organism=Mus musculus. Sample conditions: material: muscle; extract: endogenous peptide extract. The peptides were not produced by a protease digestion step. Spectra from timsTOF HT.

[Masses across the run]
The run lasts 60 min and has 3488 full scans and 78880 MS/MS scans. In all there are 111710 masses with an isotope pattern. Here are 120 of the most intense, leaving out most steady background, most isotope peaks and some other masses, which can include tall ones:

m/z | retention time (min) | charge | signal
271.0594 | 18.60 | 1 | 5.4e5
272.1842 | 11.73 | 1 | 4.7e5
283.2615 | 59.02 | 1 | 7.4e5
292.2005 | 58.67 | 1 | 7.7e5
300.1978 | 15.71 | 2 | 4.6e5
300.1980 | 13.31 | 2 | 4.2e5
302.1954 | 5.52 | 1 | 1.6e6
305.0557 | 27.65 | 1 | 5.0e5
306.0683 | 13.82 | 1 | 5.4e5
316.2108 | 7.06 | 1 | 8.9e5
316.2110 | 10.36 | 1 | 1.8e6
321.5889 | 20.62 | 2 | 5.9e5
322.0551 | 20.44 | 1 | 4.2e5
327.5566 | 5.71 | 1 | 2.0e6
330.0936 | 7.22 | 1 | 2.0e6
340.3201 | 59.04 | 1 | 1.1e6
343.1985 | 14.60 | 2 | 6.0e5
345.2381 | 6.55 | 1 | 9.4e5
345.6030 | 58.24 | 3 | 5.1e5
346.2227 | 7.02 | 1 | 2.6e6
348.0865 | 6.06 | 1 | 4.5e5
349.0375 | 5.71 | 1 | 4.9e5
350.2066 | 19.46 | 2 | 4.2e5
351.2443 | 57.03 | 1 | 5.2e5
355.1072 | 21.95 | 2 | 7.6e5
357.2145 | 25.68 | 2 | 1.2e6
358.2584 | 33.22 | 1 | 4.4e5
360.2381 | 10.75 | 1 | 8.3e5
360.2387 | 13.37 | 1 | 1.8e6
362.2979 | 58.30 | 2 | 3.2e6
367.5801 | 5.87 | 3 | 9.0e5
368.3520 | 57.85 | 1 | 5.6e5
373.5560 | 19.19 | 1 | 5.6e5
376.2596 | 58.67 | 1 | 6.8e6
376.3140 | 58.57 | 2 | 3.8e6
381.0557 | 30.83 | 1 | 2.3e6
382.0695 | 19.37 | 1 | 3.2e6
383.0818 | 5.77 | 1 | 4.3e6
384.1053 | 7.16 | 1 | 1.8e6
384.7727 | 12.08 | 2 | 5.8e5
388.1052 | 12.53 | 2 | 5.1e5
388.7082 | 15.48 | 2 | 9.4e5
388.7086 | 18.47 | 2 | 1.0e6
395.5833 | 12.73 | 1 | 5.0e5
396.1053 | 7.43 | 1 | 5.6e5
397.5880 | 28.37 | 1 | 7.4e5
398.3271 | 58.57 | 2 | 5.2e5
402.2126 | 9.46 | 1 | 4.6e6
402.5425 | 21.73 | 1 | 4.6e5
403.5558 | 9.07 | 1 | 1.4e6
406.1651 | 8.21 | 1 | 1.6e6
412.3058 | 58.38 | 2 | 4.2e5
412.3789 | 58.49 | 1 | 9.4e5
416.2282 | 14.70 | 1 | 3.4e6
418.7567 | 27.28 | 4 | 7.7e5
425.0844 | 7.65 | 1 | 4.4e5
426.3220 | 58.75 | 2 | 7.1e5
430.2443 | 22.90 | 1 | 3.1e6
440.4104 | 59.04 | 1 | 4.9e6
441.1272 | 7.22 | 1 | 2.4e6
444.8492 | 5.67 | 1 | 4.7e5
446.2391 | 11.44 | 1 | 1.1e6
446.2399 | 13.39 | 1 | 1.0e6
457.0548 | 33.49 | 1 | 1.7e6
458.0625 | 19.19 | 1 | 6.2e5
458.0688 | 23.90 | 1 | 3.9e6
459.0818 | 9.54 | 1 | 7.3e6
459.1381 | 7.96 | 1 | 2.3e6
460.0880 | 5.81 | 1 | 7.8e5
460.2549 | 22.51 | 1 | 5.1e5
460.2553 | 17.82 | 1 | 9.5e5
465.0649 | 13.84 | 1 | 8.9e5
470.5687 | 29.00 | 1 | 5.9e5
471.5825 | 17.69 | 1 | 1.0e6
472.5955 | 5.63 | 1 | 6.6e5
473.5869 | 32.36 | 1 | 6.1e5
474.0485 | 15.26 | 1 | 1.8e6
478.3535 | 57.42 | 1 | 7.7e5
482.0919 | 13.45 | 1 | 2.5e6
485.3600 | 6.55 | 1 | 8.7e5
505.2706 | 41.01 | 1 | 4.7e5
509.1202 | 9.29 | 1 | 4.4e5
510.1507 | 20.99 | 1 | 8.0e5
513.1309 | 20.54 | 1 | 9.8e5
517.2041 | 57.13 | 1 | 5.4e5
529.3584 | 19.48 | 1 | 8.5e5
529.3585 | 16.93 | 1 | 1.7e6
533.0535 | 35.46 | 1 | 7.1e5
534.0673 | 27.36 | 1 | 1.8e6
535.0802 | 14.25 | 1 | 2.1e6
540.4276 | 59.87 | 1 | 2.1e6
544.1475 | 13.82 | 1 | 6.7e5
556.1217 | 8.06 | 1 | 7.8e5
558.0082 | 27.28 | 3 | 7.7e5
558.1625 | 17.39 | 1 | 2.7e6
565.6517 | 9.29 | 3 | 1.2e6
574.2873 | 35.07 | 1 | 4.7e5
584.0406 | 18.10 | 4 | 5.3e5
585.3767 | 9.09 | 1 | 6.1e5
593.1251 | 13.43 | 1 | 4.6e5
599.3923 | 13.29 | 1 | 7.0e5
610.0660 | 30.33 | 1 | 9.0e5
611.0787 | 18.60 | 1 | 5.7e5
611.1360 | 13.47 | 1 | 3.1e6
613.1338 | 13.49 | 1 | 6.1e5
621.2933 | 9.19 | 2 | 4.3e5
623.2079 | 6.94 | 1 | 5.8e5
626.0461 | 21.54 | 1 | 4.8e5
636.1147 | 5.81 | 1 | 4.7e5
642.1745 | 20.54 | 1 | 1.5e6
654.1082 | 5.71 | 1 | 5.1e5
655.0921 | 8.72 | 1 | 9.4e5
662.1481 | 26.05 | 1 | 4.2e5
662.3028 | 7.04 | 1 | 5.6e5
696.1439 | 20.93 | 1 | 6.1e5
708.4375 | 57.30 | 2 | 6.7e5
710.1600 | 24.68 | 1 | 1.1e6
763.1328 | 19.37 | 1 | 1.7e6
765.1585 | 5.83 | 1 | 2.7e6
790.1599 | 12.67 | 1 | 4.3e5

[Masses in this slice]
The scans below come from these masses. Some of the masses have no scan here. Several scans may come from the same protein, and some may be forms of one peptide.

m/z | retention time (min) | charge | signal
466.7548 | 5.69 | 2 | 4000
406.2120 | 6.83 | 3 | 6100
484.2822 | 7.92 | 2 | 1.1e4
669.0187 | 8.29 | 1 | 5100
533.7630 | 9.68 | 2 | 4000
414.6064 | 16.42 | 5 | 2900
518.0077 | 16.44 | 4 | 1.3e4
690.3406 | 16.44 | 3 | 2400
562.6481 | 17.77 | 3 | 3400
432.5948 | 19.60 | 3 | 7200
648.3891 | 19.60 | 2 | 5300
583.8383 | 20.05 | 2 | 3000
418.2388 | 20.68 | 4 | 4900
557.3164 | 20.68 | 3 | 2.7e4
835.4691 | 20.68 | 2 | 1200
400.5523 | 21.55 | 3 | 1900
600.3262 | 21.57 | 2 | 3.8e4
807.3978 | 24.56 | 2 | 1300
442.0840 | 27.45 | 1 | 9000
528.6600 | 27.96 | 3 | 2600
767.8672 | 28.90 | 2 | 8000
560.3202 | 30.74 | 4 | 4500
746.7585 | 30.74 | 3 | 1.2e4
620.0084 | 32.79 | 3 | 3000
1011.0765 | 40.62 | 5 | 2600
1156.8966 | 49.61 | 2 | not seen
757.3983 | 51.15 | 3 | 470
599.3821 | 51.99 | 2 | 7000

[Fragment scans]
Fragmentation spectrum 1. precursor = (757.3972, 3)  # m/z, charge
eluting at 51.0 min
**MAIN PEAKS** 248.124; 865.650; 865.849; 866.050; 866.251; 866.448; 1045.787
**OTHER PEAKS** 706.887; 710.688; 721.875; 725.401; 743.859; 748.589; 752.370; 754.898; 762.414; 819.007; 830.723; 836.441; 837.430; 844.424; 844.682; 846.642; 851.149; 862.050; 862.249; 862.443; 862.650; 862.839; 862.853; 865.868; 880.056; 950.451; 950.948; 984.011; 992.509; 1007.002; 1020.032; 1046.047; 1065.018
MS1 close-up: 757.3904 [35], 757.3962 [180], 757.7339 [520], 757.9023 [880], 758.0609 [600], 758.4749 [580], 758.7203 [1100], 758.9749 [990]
First choice: RKFCVVCRKSLEVPAFRCE
Assignment confidence: low
Source protein: Diacylglycerol kinase theta (Dgkq, Q6P5E8), if the peptide is right
Peak assignments:
ion	m/z
b12^2	725.401
b7	836.441
y8	950.451
b8	992.509

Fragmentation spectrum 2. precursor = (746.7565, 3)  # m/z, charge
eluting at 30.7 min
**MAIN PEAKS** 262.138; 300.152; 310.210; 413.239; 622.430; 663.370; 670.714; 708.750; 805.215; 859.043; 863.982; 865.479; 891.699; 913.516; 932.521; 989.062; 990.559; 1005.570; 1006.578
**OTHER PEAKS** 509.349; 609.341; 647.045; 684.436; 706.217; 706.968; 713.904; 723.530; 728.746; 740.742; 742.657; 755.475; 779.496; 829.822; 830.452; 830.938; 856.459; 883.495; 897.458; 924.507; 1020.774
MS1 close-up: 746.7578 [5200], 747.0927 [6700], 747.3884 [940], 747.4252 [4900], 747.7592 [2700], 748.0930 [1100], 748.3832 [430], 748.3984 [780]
First choice: VEALVGKDMANQVKAPLVLKD
Assignment confidence: high
Source protein: Parkinson disease protein 7 homolog (Park7, Q99LX0)
Peak assignments:
ion	m/z
y2	262.138
b3	300.152
int(PLV)	310.210
b4	413.239
y19^3	670.714
y6	684.436
y13^2	713.904
precursor-H2O^3	740.742
y7	755.475
y16^2	863.982
y17^2	913.516
b18^2	932.521
b19^2	989.062
y19^2	1005.570

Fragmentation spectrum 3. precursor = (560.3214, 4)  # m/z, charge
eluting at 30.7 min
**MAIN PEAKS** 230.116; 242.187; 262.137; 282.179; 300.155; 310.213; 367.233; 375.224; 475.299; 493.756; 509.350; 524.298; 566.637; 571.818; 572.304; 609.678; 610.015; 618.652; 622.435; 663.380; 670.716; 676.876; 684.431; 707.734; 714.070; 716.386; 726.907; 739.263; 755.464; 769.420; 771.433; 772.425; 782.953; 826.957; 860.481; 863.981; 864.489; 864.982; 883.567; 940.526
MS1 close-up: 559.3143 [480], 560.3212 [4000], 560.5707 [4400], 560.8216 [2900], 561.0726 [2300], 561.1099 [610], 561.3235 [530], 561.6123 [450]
Same neutral mass as scan 2, at another charge and at about the same time. The peaks in common include that scan's b3, y2, y6, y7, y16^2 and y19^3.
First choice: VEALVGKDMANQVKAPLVLKD
Assignment confidence: high
Source protein: Parkinson disease protein 7 homolog (Park7, Q99LX0)
Peak assignments:
ion	m/z
y2	262.137
int(APL)	282.179
b3	300.155
int(PLV)	310.213
y3	375.224
y19^3	670.716
y6	684.431
y7	755.464
b15-NH3^2	769.420
y14^2	771.433
y15-NH3^2	826.957
y16^2	863.981
y16^2 M+1	864.489
y8	883.567

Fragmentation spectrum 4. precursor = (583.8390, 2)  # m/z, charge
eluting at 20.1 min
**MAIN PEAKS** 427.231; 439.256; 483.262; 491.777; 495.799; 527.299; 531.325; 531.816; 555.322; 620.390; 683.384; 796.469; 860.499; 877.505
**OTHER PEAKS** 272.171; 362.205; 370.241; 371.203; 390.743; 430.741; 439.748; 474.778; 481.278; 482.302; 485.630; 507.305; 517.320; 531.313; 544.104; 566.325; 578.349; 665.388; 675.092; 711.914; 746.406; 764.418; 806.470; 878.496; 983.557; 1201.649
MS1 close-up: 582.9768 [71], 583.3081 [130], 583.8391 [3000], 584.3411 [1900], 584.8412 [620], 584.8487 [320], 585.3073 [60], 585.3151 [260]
First choice: LAWIQKHIAS
Assignment confidence: very high
Source protein: Coagulation factor XII (F12, Q80YC5)
Peak assignments:
ion	m/z
b3	371.203
y4	427.231
b7-NH3^2	430.741
b7^2	439.256
y8-NH3^2	483.262
y8^2	491.777
b8^2	495.799
int(IQKH)	507.305
y9^2	527.299
b9^2	531.313
y5	555.322
y6	683.384
y7	796.469
b7	877.505

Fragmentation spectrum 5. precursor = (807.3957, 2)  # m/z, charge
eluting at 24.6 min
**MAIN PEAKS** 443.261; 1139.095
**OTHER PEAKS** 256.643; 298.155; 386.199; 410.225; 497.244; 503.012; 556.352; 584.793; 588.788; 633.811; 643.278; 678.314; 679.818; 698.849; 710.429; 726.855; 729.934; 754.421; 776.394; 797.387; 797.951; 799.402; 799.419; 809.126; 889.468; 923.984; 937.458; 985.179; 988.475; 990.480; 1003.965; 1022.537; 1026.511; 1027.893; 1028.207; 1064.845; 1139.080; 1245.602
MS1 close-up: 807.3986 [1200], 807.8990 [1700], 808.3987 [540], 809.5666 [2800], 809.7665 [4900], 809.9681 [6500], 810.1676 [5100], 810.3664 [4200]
First choice: DVGPGALCTEEVPAQK
Assignment confidence: low
Source protein: Zinc finger protein 469 (Zfp469, A0A571BEL3), if the peptide is right
Peak assignments:
ion	m/z
y4	443.261
b6	497.244
y12	1245.602

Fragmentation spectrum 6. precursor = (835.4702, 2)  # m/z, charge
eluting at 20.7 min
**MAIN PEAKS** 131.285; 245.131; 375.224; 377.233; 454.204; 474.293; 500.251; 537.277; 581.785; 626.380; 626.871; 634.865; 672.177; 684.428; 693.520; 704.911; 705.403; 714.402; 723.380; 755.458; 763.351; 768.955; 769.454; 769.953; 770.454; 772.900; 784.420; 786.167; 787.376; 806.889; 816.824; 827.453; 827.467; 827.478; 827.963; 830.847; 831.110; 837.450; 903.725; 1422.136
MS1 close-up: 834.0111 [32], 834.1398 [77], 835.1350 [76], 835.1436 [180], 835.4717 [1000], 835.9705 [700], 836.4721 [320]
Compared with scan 2, this peptide measures about 568.32 Da lighter. Shared peaks include that scan's y6 and y7. Moved by the same mass, divided by the ion's charge: that scan's b19^2 to 704.911 (b13^2 here).
First choice: KDMANQVKAPLVLKD
Assignment confidence: very high
Source protein: Parkinson disease protein 7 homolog (Park7, Q99LX0)
Peak assignments:
ion	m/z
y3	375.224
y4	474.293
y6	684.428
b13^2	704.911
y13-NH3^2	705.403
y7	755.458
b14^2	768.955
b14^2 M+1	769.454
b14^2 M+2	769.953
b14^2 M+3	770.454
b7	787.376

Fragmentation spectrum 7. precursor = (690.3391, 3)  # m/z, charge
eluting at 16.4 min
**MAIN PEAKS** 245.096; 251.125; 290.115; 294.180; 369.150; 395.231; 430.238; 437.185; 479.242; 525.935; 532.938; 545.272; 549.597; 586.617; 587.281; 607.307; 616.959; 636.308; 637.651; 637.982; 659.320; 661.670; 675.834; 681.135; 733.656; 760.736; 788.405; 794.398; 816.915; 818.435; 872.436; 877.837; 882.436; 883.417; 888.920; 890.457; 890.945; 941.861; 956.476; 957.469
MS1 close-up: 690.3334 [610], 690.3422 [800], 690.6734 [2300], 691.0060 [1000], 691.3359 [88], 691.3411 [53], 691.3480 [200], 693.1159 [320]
First choice: SAMFGPKGFGRGGAESHTFK
Assignment confidence: high
Source protein: Cysteine-rich protein 1 (Crip1, P63254)
Peak assignments:
ion	m/z
b3	290.115
y2	294.180
y3	395.231
b4	437.185
y10^2	545.272
y18^3	637.651
y13^2	675.834
y15^2	788.405
y16^2	816.915
y17^2	890.457

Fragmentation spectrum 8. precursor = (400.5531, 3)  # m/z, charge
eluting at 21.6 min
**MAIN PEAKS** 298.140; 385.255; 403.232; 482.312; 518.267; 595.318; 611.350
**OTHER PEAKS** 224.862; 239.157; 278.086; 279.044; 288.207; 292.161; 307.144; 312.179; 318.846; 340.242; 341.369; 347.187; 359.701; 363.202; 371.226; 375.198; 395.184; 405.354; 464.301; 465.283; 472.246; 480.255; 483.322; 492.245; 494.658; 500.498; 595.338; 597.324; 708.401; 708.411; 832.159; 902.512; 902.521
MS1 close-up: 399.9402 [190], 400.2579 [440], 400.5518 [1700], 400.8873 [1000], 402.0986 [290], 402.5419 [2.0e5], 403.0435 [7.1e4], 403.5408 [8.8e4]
First choice: AEPPPPEPPRI
Assignment confidence: very high
Source protein: CD99 antigen-like protein 2 (Cd99l2, Q8BIF0)
Peak assignments:
ion	m/z
y2	288.207
b3	298.140
y3	385.255
y7^2	403.232
y4-H2O	464.301
y4-NH3	465.283
int(EPPR)	480.255
y4	482.312
b5	492.245
y5	611.350
y6	708.401
y8	902.512

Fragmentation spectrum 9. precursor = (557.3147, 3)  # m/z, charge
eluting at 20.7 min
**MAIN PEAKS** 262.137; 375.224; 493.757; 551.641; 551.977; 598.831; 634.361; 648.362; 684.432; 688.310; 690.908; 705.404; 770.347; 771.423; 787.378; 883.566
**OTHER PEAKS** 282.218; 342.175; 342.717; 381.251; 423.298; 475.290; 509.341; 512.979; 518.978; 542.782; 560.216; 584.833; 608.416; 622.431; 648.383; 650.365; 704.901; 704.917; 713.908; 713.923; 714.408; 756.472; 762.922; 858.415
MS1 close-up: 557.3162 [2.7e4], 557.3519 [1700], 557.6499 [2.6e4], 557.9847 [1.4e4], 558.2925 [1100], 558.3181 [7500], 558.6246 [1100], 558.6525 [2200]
The same neutral mass as scan 6, in a different charge state and at about the same time. The peaks in common include scan 6's b7, b13^2, y3 and y6.
First choice: KDMANQVKAPLVLKD
Assignment confidence: very high
Source protein: Parkinson disease protein 7 homolog (Park7, Q99LX0)
Peak assignments:
ion	m/z
y2	262.137
int(NQV)	342.175
y6^2	342.717
y3	375.224
int(APLV)	381.251
int(PLVL)	423.298
b9^2	493.757
precursor-NH3^3	551.641
precursor-NH3^3 M+1	551.977
b11^2	598.831
b12^2	648.362
y12^2	648.383
y6	684.432
b6	688.310
b13^2	704.901
y13-NH3^2	705.404
y13^2	713.908
y13^2 M+1	714.408
b7-NH3	770.347
y14^2	771.423
b7	787.378
y8	883.566

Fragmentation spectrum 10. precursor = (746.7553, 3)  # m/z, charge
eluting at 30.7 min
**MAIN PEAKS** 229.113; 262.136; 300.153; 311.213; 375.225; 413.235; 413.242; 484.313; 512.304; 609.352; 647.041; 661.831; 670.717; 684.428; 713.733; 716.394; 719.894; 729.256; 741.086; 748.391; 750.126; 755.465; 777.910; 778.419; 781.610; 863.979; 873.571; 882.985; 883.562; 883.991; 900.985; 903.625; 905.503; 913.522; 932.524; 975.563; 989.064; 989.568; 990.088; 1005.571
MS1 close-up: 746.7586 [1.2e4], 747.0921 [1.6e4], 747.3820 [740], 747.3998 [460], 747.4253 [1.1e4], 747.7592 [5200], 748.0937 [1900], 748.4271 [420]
The same precursor as scan 2 and at about the same time. The peaks in common include that scan's b19^2, y2, y6, y7, y16^2, y17^2, y19^2 and y19^3.
First choice: VEALVGKDMANQVKAPLVLKD
Assignment confidence: very high
Source protein: Parkinson disease protein 7 homolog (Park7, Q99LX0)
Peak assignments:
ion	m/z
y2	262.136
b3	300.153
y3	375.225
b4	413.242
a5	484.313
b5	512.304
y18^3	647.041
y19^3	670.717
y6	684.428
y20^3	713.733
precursor-NH3^3	741.086
y7	755.465
b15^2	777.910
b15^2 M+1	778.419
y16^2	863.979
b17^2	882.985
y8	883.562
y17^2	913.522
b18^2	932.524
b19^2	989.064
b19^2 M+1	989.568
y19^2	1005.571

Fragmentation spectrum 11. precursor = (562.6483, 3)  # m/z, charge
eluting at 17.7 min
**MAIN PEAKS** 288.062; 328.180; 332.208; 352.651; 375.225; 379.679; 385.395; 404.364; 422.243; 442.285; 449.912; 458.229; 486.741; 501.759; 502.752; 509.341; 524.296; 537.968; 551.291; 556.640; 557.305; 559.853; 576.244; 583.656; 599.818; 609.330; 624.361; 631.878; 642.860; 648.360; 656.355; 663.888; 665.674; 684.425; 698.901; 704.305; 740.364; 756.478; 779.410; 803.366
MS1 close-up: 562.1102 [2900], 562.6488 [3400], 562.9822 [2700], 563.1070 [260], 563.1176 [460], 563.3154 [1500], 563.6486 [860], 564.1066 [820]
Against scan 6, this peptide measures about 16.00 Da heavier. The peaks in common include that scan's y3 and y6. Shifted by that mass: that scan's b7 to 803.366.
First choice: KDM[Oxidation]ANQVKAPLVLKD
Assignment confidence: high
Source protein: Parkinson disease protein 7 homolog (Park7, Q99LX0)
Peak assignments:
ion	m/z
b6^2	352.651
y3	375.225
y8^2	442.285
b9^2	501.759
precursor-H2O^3	556.640
b5	576.244
b12^2	656.355
y6	684.425
b6	704.305
y14^2	779.410
b7	803.366

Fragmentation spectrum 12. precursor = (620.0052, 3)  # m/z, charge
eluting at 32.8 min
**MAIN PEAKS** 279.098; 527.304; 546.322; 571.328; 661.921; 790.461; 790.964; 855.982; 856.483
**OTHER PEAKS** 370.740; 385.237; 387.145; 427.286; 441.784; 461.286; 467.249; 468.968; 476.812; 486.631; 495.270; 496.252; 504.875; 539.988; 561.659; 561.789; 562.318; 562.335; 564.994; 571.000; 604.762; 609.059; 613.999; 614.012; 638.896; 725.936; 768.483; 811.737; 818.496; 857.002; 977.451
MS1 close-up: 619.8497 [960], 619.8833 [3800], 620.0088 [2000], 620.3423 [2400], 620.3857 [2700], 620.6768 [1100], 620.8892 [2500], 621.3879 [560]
First choice: [Acetyl]-ASKRALVILAKGAEEME
Assignment confidence: high
Source protein: Parkinson disease protein 7 homolog (Park7, Q99LX0)
Peak assignments:
ion	m/z
y2	279.098
precursor-H2O^3	613.999
b14^2	725.936
b7	768.483
b15^2	790.461
b15^2 M+1	790.964
b16^2	855.982
b16^2 M+1	856.483
y9	977.451

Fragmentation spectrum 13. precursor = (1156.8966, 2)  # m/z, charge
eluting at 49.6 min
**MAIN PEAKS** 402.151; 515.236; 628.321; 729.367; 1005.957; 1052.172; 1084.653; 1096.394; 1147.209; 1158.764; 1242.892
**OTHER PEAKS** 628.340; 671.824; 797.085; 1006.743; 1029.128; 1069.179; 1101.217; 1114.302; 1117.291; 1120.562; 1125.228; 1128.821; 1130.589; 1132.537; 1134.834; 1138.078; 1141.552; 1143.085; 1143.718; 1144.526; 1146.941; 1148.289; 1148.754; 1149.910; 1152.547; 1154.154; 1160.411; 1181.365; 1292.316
First choice: unassigned

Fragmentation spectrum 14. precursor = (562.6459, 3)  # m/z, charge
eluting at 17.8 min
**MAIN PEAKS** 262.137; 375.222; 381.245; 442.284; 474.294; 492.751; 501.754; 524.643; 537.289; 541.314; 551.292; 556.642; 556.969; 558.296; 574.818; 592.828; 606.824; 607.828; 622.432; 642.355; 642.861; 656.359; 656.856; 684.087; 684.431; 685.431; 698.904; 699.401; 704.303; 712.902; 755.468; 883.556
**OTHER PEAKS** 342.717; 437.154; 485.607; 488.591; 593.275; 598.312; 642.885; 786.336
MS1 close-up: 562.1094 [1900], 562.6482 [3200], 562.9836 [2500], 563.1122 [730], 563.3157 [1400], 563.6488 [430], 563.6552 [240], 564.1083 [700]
The same precursor as scan 11 and at about the same time. Recurring here: that scan's b6, b9^2, b12^2, y3, y6 and y8^2.
First choice: KDM[Oxidation]ANQVKAPLVLKD
Assignment confidence: very high
Source protein: Parkinson disease protein 7 homolog (Park7, Q99LX0)
Peak assignments:
ion	m/z
y2	262.137
y6^2	342.717
y3	375.222
y8^2	442.284
y4	474.294
b9-H2O^2	492.751
b9^2	501.754
precursor-CH4SO^3	541.314
precursor-H2O^3	556.642
precursor-NH3^3	556.969
b11-NH3^2	598.312
b11^2	606.824
b12^2	656.359
b12^2 M+1	656.856
y6	684.431
b6	704.303
b13^2	712.902
y7	755.468
b7-NH3	786.336
y8	883.556

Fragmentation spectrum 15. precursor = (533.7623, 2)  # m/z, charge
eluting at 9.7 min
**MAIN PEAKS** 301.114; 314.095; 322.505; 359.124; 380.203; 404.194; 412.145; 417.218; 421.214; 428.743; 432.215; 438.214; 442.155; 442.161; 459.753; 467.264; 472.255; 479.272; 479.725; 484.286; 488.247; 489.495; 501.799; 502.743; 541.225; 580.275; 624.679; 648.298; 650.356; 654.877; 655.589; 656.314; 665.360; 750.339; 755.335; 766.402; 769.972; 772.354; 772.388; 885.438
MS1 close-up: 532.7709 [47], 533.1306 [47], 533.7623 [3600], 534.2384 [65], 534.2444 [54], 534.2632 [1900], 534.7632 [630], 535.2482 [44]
First choice: ADNTGAKNLY
Assignment confidence: high
Source protein: Large ribosomal subunit protein uL14 (Rpl23, P62830)
Peak assignments:
ion	m/z
b3	301.114
y8-NH3^2	432.215
b5-NH3	442.155
y6	665.360
b8-NH3	755.335
y7	766.402
b8	772.354
b9	885.438

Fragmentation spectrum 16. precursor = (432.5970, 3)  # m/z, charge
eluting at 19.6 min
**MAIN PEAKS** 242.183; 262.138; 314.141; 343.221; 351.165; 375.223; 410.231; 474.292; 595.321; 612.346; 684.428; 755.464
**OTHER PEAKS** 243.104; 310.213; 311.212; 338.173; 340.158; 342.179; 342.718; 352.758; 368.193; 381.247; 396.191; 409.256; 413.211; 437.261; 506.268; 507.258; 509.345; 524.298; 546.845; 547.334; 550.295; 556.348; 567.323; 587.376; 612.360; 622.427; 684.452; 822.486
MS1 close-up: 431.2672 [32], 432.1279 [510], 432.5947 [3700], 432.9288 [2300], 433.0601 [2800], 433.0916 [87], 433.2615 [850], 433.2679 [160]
Relative to scan 9, this peptide measures about 374.15 Da lighter. Shared peaks include scan 9's y2, y3, y6 and y6^2.
First choice: ANQVKAPLVLKD
Assignment confidence: very high
Source protein: Parkinson disease protein 7 homolog (Park7, Q99LX0)
Peak assignments:
ion	m/z
int(LK)	242.183
y2	262.138
int(PLV)	310.213
b3	314.141
int(NQV)	342.179
y6^2	342.718
y3	375.223
int(APLV)	381.247
b4-NH3	396.191
b4	413.211
y4	474.292
y10-H2O^2	546.845
y10-NH3^2	547.334
y5	587.376
b6-NH3	595.321
b6	612.346
y6	684.428
y7	755.464
b8	822.486

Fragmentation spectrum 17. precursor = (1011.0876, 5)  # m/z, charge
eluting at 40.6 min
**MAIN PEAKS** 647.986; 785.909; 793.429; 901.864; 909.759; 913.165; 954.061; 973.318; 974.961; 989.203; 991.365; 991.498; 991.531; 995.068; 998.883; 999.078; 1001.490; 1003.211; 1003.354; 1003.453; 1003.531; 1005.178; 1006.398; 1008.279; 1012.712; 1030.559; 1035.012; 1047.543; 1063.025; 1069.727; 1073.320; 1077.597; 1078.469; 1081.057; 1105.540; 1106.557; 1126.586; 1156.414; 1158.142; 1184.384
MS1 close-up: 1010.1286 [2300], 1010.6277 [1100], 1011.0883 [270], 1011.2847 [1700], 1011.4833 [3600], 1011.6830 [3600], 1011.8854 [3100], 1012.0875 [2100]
First choice: none found

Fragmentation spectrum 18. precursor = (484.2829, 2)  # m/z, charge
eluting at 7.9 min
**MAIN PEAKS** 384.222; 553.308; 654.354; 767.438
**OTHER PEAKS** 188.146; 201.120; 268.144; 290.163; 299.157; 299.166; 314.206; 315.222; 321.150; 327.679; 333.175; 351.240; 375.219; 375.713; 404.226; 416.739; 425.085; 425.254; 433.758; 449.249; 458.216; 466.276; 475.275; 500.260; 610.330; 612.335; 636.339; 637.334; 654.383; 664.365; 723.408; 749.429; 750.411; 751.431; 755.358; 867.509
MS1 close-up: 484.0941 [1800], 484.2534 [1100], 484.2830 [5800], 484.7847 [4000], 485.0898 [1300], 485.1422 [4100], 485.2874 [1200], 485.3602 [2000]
First choice: TVLTSKYR
Assignment confidence: high
Source protein: Hemoglobin subunit alpha (Hba, P01942) (or a close relative)
Peak assignments:
ion	m/z
b2	201.120
b3	314.206
y2-NH3	321.150
y5^2	327.679
y6-H2O^2	375.219
y6-NH3^2	375.713
y6^2	384.222
y7^2	433.758
y3-NH3	449.249
y3	466.276
precursor-H2O^2	475.275
y4	553.308
y5-H2O	636.339
y5-NH3	637.334
y5	654.354
y6-H2O	749.429
y6-NH3	750.411
y6	767.438

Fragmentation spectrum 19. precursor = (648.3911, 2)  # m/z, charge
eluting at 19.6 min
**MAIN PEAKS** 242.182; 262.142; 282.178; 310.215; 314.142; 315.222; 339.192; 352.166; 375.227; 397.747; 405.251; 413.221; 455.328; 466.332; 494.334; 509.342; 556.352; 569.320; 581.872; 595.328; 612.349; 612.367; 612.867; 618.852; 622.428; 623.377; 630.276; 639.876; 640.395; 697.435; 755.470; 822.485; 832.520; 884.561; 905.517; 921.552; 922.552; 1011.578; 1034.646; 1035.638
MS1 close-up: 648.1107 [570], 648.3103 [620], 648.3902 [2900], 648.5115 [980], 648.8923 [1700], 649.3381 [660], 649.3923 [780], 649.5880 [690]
Same neutral mass as scan 16, at another charge and at about the same time. Recurring here: that scan's b3, b4, b6, b8, y2, y3 and y7.
First choice: ANQVKAPLVLKD
Assignment confidence: very high
Source protein: Parkinson disease protein 7 homolog (Park7, Q99LX0)
Peak assignments:
ion	m/z
y2	262.142
int(PLV)	310.215
b3	314.142
y3	375.227
b4	413.221
b11^2	581.872
b6-NH3	595.328
b6	612.349
y11^2	612.867
precursor-NH3^2	639.876
y7	755.470
b8	822.485
b9	921.552
b10	1034.646

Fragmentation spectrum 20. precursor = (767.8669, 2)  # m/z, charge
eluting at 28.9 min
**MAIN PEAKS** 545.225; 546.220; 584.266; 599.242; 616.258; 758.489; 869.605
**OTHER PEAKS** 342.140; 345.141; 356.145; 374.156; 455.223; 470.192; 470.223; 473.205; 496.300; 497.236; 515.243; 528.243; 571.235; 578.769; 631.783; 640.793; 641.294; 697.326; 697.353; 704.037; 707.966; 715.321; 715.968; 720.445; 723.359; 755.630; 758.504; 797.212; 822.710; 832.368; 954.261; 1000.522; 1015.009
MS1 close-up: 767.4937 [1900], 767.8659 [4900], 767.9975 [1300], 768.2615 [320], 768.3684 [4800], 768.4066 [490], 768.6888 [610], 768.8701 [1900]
First choice: [Acetyl]-TTENGAVELGSQSLS
Assignment confidence: high
Source protein: Myosin light chain kinase 2, skeletal/cardiac muscle (Mylk2, Q8VCR8)
Peak assignments:
ion	m/z
int(TEN)	345.141
b3-H2O	356.145
b3	374.156
b4-H2O	470.192
b5	545.225
b6-NH3	599.242
b6	616.258
b7-H2O	697.326
b7	715.321

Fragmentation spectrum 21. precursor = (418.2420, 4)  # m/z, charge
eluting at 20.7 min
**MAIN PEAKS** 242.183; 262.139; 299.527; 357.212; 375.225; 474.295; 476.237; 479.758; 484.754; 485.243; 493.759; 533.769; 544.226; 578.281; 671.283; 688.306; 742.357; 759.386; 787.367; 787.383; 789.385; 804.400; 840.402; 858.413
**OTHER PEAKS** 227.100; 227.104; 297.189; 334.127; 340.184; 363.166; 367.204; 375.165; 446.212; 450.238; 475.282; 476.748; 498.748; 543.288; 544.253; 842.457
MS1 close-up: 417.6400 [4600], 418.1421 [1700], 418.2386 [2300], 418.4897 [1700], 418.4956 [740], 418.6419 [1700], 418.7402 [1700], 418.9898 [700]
Same neutral mass as scan 6, at another charge and at about the same time. The peaks in common include scan 6's b7, y3 and y4.
First choice: KDMANQVKAPLVLKD
Assignment confidence: high
Source protein: Parkinson disease protein 7 homolog (Park7, Q99LX0)
Peak assignments:
ion	m/z
b2-NH3	227.104
y2	262.139
y3-H2O	357.212
b3	375.165
y3	375.225
b4	446.212
y4	474.295
b9-H2O^2	484.754
b9-NH3^2	485.243
b9^2	493.759
b10-NH3^2	533.769
b6-NH3	671.283
b6	688.306
a7	759.386
b7	787.383

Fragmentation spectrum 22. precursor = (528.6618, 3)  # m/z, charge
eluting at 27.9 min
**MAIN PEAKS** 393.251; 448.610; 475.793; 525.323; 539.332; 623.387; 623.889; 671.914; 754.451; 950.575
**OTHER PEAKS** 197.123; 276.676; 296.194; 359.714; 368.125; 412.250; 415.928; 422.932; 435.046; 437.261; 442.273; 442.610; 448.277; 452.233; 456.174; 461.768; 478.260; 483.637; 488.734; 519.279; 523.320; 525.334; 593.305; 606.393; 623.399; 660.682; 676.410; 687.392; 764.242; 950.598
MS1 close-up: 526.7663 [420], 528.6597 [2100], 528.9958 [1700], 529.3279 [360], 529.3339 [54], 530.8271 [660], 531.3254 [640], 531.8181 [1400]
First choice: QLPPVVPVSKPGPLR
Assignment confidence: very high
Source protein: Telethonin (Tcap, O70548)
Peak assignments:
ion	m/z
int(PVV)	296.194
int(PPVV)	393.251
y12^3	415.928
y4	442.273
y13^3	448.277
y13^3 M+1	448.610
y9^2	475.793
b10^2	523.320
y10^2	525.323
y5	539.332
y12^2	623.387
y12^2 M+1	623.889
y13^2	671.914
y7	754.451
y9	950.575

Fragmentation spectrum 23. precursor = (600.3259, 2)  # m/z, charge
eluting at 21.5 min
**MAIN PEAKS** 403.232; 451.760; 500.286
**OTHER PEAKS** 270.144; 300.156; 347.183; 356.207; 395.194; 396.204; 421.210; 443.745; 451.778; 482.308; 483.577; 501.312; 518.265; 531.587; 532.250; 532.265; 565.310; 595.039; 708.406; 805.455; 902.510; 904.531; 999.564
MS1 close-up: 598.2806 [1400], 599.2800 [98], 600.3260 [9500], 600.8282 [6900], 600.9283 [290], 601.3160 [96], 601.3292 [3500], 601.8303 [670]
The same neutral mass as scan 8, at another charge and at about the same time. The peaks in common include that scan's y4, y6, y7^2 and y8.
First choice: AEPPPPEPPRI
Assignment confidence: very high
Source protein: CD99 antigen-like protein 2 (Cd99l2, Q8BIF0)
Peak assignments:
ion	m/z
a3	270.144
b4	395.194
y7^2	403.232
int(EPPP)	421.210
y8^2	451.760
y4	482.308
y9^2	500.286
int(PPPPE)	518.265
y6	708.406
y7	805.455
y8	902.510
y9	999.564

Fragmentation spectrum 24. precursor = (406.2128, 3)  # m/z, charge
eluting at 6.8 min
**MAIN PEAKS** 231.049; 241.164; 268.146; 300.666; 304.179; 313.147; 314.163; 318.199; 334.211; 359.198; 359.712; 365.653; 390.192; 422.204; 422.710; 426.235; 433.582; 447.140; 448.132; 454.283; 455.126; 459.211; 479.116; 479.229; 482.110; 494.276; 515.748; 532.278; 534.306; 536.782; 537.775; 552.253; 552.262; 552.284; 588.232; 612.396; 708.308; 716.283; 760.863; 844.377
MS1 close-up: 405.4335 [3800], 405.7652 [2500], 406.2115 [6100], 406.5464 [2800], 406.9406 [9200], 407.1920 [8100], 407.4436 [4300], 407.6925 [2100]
First choice: no confident match

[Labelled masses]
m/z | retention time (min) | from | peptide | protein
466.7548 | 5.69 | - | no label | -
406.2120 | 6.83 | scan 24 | no label | -
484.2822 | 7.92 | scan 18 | TVLTSKYR | Hba (or a close relative)
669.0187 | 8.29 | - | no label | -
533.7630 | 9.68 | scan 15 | ADNTGAKNLY | Rpl23
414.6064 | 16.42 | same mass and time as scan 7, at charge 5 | SAMFGPKGFGRGGAESHTFK | Crip1
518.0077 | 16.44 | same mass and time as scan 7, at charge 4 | SAMFGPKGFGRGGAESHTFK | Crip1
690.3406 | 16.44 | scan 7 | SAMFGPKGFGRGGAESHTFK | Crip1
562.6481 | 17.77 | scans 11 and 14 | KDM[Oxidation]ANQVKAPLVLKD | Park7
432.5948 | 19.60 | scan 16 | ANQVKAPLVLKD | Park7
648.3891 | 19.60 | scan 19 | ANQVKAPLVLKD | Park7
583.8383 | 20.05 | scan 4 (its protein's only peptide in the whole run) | LAWIQKHIAS | F12 (rests on one peptide)
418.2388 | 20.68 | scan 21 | KDMANQVKAPLVLKD | Park7
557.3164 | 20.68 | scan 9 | KDMANQVKAPLVLKD | Park7
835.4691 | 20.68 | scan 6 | KDMANQVKAPLVLKD | Park7
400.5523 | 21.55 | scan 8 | AEPPPPEPPRI | Cd99l2
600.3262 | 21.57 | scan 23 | AEPPPPEPPRI | Cd99l2
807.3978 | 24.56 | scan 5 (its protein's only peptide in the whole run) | DVGPGALCTEEVPAQK (uncertain) | Zfp469, if the peptide is right (rests on one peptide)
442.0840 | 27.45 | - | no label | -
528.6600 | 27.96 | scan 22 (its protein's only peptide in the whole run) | QLPPVVPVSKPGPLR | Tcap (rests on one peptide)
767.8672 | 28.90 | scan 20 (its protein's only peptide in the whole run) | [Acetyl]-TTENGAVELGSQSLS | Mylk2 (rests on one peptide)
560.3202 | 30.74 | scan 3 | VEALVGKDMANQVKAPLVLKD | Park7
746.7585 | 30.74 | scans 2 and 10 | VEALVGKDMANQVKAPLVLKD | Park7
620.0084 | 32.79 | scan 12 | [Acetyl]-ASKRALVILAKGAEEME | Park7
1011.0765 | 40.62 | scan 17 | no label | -
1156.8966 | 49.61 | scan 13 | no label | -
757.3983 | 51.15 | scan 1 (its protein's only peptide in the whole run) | RKFCVVCRKSLEVPAFRCE (uncertain) | Dgkq, if the peptide is right (rests on one peptide)
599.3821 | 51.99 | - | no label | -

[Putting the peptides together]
- Scans 2, 3, 6, 9, 10, 11, 12, 14, 16, 19 and 21: 4 peptides of Parkinson disease protein 7 homolog (Park7, Q99LX0). These scans cover residues 2-18 and 169-189 of its 189 residues.